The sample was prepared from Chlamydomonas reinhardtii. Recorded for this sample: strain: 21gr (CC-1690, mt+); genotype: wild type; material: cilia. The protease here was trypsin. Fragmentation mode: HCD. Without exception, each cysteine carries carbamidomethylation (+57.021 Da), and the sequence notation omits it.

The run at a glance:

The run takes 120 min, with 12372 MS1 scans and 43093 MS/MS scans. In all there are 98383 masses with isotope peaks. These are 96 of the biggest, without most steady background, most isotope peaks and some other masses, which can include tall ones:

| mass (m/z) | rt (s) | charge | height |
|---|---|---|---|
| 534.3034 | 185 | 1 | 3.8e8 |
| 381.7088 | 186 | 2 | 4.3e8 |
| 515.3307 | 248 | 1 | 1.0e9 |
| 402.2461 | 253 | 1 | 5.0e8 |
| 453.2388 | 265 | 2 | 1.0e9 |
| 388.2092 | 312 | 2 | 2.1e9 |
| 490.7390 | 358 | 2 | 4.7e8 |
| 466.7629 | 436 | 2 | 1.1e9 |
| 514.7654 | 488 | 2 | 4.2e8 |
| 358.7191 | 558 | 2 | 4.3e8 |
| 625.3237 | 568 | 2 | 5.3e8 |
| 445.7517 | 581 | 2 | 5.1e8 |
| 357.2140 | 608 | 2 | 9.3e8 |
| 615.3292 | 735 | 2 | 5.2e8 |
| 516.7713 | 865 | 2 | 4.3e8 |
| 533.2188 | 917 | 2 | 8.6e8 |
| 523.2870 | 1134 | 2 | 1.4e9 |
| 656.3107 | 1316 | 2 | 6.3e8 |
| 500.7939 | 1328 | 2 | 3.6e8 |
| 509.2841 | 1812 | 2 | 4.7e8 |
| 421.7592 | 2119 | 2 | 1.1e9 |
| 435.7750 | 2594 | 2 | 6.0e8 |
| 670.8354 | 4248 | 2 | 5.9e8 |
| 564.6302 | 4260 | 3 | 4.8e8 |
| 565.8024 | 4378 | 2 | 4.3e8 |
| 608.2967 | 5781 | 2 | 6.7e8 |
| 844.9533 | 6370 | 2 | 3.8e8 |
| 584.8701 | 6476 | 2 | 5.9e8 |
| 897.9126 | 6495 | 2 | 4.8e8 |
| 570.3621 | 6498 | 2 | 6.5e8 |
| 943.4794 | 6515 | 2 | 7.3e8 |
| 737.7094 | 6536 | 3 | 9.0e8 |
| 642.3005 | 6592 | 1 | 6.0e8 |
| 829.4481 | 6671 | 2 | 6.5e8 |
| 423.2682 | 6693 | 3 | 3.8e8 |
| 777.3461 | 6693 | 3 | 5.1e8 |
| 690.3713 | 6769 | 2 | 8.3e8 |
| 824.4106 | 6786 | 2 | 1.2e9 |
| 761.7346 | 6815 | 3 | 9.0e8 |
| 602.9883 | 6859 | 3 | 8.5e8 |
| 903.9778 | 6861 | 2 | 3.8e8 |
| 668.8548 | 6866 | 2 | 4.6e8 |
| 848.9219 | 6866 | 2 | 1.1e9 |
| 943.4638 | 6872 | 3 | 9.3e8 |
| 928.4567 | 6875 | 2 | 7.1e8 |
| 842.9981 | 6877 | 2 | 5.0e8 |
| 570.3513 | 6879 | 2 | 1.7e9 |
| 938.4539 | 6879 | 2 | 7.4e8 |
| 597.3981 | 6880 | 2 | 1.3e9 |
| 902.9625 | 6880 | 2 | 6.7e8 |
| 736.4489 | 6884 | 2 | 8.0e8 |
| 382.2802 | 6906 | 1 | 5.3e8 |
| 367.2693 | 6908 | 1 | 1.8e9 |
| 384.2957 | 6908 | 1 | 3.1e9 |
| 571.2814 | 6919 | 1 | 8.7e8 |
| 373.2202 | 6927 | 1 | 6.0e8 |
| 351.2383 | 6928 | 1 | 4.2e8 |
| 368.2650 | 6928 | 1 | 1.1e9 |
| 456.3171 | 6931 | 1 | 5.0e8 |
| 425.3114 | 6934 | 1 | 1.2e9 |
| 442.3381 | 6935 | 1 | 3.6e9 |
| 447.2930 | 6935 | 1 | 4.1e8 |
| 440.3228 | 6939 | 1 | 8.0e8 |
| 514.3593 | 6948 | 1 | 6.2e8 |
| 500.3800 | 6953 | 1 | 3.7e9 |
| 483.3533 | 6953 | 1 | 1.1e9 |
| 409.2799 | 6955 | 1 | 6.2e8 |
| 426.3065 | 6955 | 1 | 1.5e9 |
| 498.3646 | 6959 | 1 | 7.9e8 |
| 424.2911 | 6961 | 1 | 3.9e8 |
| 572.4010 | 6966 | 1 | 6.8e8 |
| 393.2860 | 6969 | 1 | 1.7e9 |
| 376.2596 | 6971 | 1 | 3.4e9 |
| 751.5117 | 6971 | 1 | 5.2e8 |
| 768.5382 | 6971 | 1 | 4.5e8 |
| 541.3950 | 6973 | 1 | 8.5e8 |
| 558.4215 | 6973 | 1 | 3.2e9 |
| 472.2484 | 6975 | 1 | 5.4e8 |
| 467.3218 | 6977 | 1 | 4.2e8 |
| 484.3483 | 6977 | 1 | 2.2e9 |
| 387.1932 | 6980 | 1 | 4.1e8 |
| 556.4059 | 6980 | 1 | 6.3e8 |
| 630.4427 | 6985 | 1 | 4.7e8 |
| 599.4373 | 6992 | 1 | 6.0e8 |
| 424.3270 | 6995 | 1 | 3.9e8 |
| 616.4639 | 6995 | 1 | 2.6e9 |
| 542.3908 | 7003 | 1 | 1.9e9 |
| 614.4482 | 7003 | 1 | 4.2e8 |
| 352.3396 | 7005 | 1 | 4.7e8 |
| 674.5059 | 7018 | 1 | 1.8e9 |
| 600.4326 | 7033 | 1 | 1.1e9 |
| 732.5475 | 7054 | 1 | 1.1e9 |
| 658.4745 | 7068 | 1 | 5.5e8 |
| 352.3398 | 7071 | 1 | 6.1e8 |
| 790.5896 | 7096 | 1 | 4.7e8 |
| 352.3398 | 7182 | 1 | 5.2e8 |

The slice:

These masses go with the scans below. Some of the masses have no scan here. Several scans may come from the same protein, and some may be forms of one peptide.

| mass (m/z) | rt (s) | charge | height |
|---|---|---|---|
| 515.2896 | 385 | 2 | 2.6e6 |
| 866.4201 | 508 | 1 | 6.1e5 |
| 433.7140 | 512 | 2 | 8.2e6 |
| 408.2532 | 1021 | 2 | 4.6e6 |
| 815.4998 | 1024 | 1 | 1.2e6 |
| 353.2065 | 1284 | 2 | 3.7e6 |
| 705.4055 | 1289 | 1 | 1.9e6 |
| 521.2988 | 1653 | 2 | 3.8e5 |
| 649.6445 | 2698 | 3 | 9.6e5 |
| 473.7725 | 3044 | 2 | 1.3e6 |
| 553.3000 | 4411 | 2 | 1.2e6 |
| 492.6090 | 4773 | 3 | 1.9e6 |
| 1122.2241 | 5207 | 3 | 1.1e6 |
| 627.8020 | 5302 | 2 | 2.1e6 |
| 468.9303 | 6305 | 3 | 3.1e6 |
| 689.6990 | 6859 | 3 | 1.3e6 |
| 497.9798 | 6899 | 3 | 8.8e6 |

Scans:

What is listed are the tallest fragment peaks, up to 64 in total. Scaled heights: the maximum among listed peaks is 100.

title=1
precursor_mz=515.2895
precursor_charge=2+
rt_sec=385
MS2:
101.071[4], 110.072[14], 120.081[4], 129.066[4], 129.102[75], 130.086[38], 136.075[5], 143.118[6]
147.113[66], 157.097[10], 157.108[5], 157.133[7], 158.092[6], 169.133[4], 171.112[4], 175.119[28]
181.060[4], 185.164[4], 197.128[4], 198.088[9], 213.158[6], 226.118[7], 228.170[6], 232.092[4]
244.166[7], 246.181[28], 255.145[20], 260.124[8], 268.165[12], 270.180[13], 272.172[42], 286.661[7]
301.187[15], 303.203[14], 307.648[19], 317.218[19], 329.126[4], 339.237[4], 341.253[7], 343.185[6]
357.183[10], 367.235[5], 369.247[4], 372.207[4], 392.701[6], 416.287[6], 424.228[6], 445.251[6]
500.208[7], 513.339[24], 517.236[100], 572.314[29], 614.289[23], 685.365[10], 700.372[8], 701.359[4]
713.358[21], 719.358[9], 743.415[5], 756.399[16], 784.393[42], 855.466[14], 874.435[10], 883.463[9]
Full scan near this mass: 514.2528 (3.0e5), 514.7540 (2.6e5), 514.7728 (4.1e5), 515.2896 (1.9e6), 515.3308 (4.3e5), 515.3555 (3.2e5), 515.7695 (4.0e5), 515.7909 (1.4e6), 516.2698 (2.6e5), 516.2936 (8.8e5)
Candidate: RSTGDPVAVK [99%]
Protein: Calcium-dependent protein kinase (CrCDPK1, A8IHF4)
Identified fragments:
- 517.24: b5
- 129.10: y1-H2O
- 147.11: y1
- 784.39: b8
- 130.09: y1-NH3
- 246.18: y2
- 513.34: y5
- 614.29: b6
- 713.36: b7
- 307.65: b6 2+
- 317.22: y3
- 756.40: a8
- 855.47: a9
- 270.18: internal VAV
- 268.17: internal PVA
- 685.37: a7
- 357.18: b7 2+
- 883.46: b9
- 500.21: b5-NH3
- 416.29: y4
- 143.12: internal VA-CO
- 228.17: y2-H2O
- 392.70: b8 2+
- 367.24: internal PVAV
- 171.11: internal VA
- 169.13: internal PV-CO
- 197.13: internal PV

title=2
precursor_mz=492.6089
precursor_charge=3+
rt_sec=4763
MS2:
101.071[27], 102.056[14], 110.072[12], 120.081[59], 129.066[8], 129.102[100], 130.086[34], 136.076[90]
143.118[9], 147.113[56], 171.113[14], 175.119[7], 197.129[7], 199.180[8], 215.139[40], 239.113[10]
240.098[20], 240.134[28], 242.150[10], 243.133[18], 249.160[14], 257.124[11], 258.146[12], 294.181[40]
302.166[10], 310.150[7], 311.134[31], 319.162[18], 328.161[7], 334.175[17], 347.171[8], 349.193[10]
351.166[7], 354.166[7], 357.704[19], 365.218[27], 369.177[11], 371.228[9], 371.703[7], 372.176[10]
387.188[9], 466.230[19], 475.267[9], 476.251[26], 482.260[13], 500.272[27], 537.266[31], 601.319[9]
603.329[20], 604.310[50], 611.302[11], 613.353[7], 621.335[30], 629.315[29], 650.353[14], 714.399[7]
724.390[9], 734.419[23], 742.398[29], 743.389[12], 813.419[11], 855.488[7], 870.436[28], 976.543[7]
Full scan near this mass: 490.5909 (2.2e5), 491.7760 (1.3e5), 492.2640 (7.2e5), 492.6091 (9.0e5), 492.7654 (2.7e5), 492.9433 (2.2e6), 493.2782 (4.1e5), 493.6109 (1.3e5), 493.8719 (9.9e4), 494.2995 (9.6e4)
Candidate: LEKEELLQQAFK [99%]
Protein: Calcium-dependent protein kinase (CrCDPK1, A8IHF4)
Identified fragments:
- 129.10: y1-H2O
- 120.08: immonium F
- 147.11: y1
- 604.31: y5-NH3
- 215.14: a2
- 294.18: y2
- 130.09: y1-NH3
- 621.34: y5
- 742.40: b6
- 629.32: b5
- 240.13: internal EK-H2O
- 365.22: y3
- 101.07: immonium Q
- 500.27: b4
- 476.25: y4-NH3
- 734.42: y6
- 243.13: b2
- 102.06: immonium E
- 482.26: b4-H2O
- 258.15: internal EK
- 611.30: b5-H2O
- 369.18: internal EKE-H2O
- 257.12: internal QQ
- 242.15: internal LQ
- 372.18: internal EEL
- 387.19: internal EKE
- 601.32: a5
- 475.27: y4-H2O
- 371.23: b3
- 724.39: b6-H2O
- 347.17: internal QAF
- 354.17: internal EEL-H2O
- 371.70: b6 2+
- 714.40: a6
- 328.16: internal QQA
- 855.49: b7
- 976.54: y8

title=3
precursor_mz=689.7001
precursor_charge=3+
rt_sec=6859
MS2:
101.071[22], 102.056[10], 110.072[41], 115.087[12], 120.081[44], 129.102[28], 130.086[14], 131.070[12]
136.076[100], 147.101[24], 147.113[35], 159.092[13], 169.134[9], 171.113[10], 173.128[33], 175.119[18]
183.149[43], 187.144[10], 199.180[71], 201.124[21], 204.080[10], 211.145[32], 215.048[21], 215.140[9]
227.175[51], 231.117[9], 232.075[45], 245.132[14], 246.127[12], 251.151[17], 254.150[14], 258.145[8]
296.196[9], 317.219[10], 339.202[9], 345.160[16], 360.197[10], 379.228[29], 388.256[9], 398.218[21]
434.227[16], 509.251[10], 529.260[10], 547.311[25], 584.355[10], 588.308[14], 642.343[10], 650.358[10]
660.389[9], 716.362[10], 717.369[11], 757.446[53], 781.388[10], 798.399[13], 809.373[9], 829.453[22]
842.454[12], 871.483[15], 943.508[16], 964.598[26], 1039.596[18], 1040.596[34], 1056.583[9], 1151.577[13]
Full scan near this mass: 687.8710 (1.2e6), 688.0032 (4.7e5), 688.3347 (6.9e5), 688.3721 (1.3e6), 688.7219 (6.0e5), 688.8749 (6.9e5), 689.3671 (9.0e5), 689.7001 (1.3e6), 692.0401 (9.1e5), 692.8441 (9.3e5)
Candidate: ACLMVIGQHLTPDEIAGLK at M+1 [90%]
Protein: Calcium-dependent protein kinase (CrCDPK1, A8IHF4)
Identified fragments:
- 232.08: b2
- 110.07: immonium H
- 147.11: y1
- 129.10: y1-H2O
- 101.07: immonium Q
- 943.51: y9
- 345.16: b3
- 130.09: y1-NH3
- 317.22: y3
- 204.08: a2
- 102.06: immonium E
- 388.26: y4

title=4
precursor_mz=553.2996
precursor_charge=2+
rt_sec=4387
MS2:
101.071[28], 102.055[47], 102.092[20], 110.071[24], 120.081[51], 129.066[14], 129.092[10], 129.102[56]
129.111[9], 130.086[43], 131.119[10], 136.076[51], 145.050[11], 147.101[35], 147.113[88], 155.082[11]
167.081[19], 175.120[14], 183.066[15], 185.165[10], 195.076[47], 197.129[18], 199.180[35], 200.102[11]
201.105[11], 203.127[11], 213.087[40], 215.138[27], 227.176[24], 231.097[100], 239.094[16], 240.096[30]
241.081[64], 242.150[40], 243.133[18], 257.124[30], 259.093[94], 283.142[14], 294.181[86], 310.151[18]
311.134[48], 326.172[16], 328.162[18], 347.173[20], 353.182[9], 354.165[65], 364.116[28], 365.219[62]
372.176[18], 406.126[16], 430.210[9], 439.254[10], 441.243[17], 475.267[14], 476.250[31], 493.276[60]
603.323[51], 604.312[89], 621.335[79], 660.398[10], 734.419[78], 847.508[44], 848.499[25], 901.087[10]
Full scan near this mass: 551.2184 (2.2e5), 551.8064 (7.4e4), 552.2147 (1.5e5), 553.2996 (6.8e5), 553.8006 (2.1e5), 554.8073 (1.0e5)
Relative to scan 2, the neutral mass is about 370.22 Da lighter. Shared peaks include scan 2's y1, y2, y3, y5 and y6. Moved by the same mass: scan 2's b5 to 259.09 (b2 here), b6 to 372.18 (b3 here).
Candidate: EELLQQAFK [99%]
Protein: Calcium-dependent protein kinase (CrCDPK1, A8IHF4)
Identified fragments:
- 231.10: a2
- 259.09: b2
- 604.31: y5-NH3
- 147.11: y1
- 294.18: y2
- 621.34: y5
- 734.42: y6
- 354.17: b3-H2O
- 241.08: b2-H2O
- 365.22: y3
- 493.28: y4
- 129.10: y1-H2O
- 120.08: immonium F
- 102.06: a1
- 847.51: y7
- 130.09: y1-NH3
- 242.15: internal LQ
- 199.18: internal LL-CO
- 476.25: y4-NH3
- 257.12: internal QQ
- 101.07: immonium Q
- 215.14: internal EL-CO
- 227.18: internal LL
- 347.17: internal QAF
- 243.13: internal EL
- 372.18: b3
- 328.16: internal QQA
- 441.24: internal LQQA
- 475.27: y4-H2O
- 200.10: internal QA

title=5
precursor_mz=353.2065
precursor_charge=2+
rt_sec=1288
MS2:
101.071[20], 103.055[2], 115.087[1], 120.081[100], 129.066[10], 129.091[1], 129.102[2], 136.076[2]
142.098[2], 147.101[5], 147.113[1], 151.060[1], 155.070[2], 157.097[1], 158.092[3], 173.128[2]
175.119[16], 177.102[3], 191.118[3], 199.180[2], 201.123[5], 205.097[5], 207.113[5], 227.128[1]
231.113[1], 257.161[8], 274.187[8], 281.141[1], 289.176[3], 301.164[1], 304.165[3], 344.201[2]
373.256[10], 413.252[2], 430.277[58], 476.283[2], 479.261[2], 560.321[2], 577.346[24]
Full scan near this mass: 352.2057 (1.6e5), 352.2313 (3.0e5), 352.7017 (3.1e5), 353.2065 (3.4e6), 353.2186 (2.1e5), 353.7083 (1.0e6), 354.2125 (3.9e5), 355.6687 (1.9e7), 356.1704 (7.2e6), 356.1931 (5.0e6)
Candidate: GAFGVVR [99%]
Protein: Calcium-dependent protein kinase (CrCDPK1, A8IHF4)
Identified fragments:
- 120.08: immonium F
- 430.28: y4
- 577.35: y5
- 101.07: a2
- 175.12: y1
- 373.26: y3
- 129.07: b2
- 257.16: y2-NH3
- 274.19: y2
- 205.10: internal FG
- 304.17: internal FGV
- 289.18: y5 2+
- 158.09: y1-NH3
- 177.10: internal FG-CO
- 413.25: y4-NH3
- 129.10: internal GV-CO
- 560.32: y5-NH3
- 344.20: prec-H2O 2+
- 157.10: internal GV

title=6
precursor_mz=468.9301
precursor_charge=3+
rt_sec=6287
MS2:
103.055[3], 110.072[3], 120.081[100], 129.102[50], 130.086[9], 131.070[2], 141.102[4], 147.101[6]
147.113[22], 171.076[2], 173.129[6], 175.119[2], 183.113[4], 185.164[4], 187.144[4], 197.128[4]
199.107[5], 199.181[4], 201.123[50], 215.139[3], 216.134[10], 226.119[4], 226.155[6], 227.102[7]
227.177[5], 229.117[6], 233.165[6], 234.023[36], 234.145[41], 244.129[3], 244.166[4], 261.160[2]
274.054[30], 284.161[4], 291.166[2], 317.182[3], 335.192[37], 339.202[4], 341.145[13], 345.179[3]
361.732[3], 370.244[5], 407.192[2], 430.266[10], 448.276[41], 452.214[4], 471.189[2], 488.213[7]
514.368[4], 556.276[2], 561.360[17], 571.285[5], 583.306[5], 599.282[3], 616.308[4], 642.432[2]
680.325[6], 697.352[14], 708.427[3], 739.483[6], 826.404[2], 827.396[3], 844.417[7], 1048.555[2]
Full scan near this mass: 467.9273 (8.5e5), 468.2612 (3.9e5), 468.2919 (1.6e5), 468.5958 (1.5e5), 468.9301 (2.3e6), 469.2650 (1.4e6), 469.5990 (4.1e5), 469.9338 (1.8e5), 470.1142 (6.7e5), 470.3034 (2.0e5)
Candidate: DLKPENFLLTSK [99%]
Protein: Calcium-dependent protein kinase (CrCDPK1, A8IHF4)
Identified fragments:
- 120.08: immonium F
- 201.12: a2
- 129.10: y1-H2O
- 234.15: y2
- 448.28: y4
- 335.19: y3
- 147.11: y1
- 561.36: y5
- 697.35: b6
- 341.15: internal PEN
- 216.13: y2-H2O
- 430.27: y4-H2O
- 130.09: y1-NH3
- 844.42: b7
- 227.10: internal PE
- 488.21: internal PENF
- 680.33: b6-NH3
- 226.16: internal KP
- 229.12: b2
- 233.17: internal FL-CO
- 583.31: b5
- 227.18: internal LL
- 199.11: internal PE-CO
- 197.13: internal LT-H2O
- 187.14: internal LT-CO
- 199.18: internal LL-CO
- 339.20: b3-H2O
- 827.40: b7-NH3
- 317.18: y3-H2O
- 708.43: y6
- 215.14: internal LT
- 826.40: b7-H2O
- 261.16: internal FL

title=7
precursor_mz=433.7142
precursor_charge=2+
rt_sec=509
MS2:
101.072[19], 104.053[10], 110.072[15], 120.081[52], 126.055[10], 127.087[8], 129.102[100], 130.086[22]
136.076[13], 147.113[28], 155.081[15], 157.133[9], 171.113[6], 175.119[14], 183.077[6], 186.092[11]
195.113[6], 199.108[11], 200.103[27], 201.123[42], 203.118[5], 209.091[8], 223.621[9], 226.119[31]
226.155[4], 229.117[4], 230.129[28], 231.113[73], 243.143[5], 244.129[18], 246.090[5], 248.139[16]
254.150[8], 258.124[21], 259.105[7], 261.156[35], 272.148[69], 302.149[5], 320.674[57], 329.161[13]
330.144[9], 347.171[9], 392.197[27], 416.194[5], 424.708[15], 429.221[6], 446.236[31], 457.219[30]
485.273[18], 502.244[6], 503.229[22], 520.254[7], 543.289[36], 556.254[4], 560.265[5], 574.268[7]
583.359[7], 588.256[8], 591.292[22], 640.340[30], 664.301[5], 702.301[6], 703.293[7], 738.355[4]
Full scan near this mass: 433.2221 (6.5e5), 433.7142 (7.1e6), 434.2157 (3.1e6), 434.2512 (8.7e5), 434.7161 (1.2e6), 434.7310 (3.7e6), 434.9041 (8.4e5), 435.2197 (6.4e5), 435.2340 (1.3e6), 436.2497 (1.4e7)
Candidate: QFAQMNK [99%]
Protein: Calcium-dependent protein kinase (CrCDPK1, A8IHF4)
Identified fragments:
- 129.10: y1-H2O
- 120.08: immonium F
- 261.16: y2
- 457.22: b4-H2O
- 147.11: y1
- 392.20: y3
- 130.09: y1-NH3
- 503.23: y4-NH3
- 591.29: y5
- 258.12: b2-H2O
- 101.07: a1
- 244.13: y2-NH3
- 248.14: a2
- 424.71: prec-H2O 2+
- 329.16: b3-H2O
- 104.05: immonium M
- 330.14: b3-NH3
- 347.17: b3
- 588.26: b5-H2O
- 520.25: y4
- 259.11: b2-NH3
- 574.27: y5-NH3
- 703.29: b6-NH3
- 702.30: b6-H2O
- 502.24: y4-H2O
- 243.14: y2-H2O
- 738.36: y6

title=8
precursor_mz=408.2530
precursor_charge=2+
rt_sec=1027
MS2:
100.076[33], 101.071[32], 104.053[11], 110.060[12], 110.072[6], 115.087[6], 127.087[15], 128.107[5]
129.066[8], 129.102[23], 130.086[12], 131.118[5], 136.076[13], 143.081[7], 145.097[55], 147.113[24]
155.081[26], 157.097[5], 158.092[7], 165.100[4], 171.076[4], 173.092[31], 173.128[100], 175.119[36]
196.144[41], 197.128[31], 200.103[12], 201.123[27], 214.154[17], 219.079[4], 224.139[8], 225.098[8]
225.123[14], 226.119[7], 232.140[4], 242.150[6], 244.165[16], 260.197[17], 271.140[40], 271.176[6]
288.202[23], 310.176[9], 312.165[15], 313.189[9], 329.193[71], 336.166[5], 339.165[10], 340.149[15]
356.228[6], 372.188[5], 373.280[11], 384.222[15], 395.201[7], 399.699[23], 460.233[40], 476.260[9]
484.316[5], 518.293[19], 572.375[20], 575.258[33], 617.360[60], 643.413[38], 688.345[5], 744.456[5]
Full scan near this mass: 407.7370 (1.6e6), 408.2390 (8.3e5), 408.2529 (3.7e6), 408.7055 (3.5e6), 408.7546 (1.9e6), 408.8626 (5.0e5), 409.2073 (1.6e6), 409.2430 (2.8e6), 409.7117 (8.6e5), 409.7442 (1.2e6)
Candidate: ATAAQILK [98%]
Protein: Calcium-dependent protein kinase (CrCDPK1, A8IHF4)
Identified fragments:
- 145.10: a2
- 271.14: internal AAQ
- 643.41: y6
- 101.07: immonium Q
- 173.09: b2
- 155.08: b2-H2O
- 147.11: y1
- 129.10: y1-H2O
- 572.38: y5
- 260.20: y2
- 384.22: internal AAQI
- 130.09: y1-NH3
- 373.28: y3
- 313.19: internal AQI
- 226.12: b3-H2O
- 744.46: y7
- 484.32: y4-NH3
- 372.19: internal TAAQ
Likely co-fragmented peptide: QLDMPGR, 2+, precursor 408.71. Ions: y1 175.12, y2 232.14, b2 242.15, y3 329.19, y4 460.23, y5 575.26, y6 688.35

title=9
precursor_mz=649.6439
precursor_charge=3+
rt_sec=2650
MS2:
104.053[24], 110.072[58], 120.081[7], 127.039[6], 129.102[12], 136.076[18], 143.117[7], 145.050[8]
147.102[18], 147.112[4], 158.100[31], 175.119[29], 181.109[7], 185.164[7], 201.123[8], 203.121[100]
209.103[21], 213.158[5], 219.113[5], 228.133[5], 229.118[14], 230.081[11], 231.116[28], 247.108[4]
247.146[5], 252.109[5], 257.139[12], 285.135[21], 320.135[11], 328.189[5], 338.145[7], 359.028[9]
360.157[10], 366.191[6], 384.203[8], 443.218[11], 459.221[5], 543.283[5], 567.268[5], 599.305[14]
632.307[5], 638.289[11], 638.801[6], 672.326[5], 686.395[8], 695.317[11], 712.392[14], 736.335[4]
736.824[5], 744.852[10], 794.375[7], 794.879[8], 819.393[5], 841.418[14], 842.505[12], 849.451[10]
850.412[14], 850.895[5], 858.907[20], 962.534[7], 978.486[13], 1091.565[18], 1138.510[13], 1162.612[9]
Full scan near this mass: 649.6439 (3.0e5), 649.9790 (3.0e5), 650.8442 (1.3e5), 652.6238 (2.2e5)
Candidate: MVEVVNHCHELGVMHR [99%]
Protein: Calcium-dependent protein kinase (CrCDPK1, A8IHF4)
Identified fragments:
- 203.12: a2
- 110.07: immonium H
- 175.12: y1
- 231.12: b2
- 104.05: immonium M
- 858.91: y14 2+
- 229.12: internal VE
- 599.31: y5
- 712.39: y6
- 978.49: y8
- 1138.51: y9
- 695.32: y11 2+
- 638.29: y10 2+
- 443.22: y3
- 360.16: b3
- 744.85: y12 2+
- 201.12: internal VE-CO
- 794.88: y13 2+ isotope
- 794.38: y13 2+
- 252.11: internal NH
- 459.22: b4
- 672.33: b6
- 736.34: y12-NH3 2+

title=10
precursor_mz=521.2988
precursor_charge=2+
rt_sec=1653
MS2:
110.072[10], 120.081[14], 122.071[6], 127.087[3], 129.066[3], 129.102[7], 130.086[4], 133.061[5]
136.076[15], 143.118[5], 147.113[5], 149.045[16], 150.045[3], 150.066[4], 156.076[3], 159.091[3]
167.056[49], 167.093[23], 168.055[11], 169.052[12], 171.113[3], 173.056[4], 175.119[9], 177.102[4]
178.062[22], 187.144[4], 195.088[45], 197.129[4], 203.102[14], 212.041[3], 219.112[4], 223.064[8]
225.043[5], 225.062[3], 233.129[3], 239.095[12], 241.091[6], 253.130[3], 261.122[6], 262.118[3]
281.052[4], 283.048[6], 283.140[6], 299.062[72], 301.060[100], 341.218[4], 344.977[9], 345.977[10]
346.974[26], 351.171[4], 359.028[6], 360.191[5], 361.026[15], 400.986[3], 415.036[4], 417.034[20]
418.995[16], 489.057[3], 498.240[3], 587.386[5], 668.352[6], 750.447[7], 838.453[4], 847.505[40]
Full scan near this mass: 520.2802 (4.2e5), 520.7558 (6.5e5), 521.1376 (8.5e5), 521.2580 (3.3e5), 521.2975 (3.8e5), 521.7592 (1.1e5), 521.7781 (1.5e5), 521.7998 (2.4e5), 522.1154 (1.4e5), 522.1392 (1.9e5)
Candidate: GHPYVVTLR [95%]
Protein: Calcium-dependent protein kinase (CrCDPK1, A8IHF4)
Identified fragments:
- 195.09: b2
- 847.51: y7
- 167.09: a2
- 136.08: immonium Y
- 110.07: immonium H
- 175.12: y1
- 750.45: y6
- 587.39: y5
- 360.19: internal PYV

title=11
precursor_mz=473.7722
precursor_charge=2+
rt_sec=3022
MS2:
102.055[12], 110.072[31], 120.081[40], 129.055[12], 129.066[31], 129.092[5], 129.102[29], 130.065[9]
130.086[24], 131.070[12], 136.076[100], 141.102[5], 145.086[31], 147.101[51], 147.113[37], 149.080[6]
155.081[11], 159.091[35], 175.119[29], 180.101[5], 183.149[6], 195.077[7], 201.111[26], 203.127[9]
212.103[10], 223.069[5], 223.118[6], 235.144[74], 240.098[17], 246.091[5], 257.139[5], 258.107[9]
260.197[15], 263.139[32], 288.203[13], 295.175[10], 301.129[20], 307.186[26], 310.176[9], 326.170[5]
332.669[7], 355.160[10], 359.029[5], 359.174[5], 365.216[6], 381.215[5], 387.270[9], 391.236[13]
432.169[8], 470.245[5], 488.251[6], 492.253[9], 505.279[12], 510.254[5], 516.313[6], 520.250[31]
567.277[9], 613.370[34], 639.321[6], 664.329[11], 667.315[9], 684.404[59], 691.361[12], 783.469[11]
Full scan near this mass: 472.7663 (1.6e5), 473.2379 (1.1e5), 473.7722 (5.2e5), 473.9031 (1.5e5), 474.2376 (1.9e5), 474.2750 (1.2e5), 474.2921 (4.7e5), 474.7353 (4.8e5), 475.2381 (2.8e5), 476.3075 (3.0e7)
Candidate: YVAPEVLR [99%]
Protein: Calcium-dependent protein kinase (CrCDPK1, A8IHF4)
Identified fragments:
- 136.08: immonium Y
- 235.14: a2
- 684.40: y6
- 613.37: y5
- 263.14: b2
- 175.12: y1
- 307.19: y5 2+
- 288.20: y2
- 102.06: immonium E
- 783.47: y7
- 387.27: y3
- 516.31: y4
- 326.17: internal PEV

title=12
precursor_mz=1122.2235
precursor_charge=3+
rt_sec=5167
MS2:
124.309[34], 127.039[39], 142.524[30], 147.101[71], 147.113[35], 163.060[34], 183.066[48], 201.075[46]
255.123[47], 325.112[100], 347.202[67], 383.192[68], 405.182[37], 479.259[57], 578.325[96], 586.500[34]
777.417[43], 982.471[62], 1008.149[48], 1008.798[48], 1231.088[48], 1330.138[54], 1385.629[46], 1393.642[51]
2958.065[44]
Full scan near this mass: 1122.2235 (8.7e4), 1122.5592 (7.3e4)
Candidate: unidentified

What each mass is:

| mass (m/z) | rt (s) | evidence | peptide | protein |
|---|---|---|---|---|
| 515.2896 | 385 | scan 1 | RSTGDPVAVK | CrCDPK1 |
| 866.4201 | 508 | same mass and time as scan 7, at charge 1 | QFAQMNK | CrCDPK1 |
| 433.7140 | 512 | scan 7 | QFAQMNK | CrCDPK1 |
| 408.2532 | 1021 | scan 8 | ATAAQILK | CrCDPK1 |
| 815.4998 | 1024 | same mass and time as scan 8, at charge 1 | ATAAQILK | CrCDPK1 |
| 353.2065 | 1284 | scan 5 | GAFGVVR | CrCDPK1 |
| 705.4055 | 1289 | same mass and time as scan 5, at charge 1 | GAFGVVR | CrCDPK1 |
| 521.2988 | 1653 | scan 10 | GHPYVVTLR | CrCDPK1 |
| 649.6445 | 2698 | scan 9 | MVEVVNHCHELGVMHR | CrCDPK1 |
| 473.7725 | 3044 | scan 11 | YVAPEVLR | CrCDPK1 |
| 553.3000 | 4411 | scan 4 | EELLQQAFK | CrCDPK1 |
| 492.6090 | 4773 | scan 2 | LEKEELLQQAFK | CrCDPK1 |
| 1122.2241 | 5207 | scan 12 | unassigned | - |
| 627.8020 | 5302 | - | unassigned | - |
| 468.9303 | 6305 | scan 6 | DLKPENFLLTSK | CrCDPK1 |
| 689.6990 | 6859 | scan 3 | ACLMVIGQHLTPDEIAGLK at M+1 | CrCDPK1 |
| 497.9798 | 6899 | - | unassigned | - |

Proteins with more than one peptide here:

- Scans 1, 2, 3, 4, 5, 6, 7, 8, 9, 10 and 11: 11 peptides of Calcium-dependent protein kinase (CrCDPK1, A8IHF4). These scans cover residues 36-42, 47-56, 84-92, 135-162, 194-201, 274-281, 306-312, 316-334 and 399-410 of its 484 residues.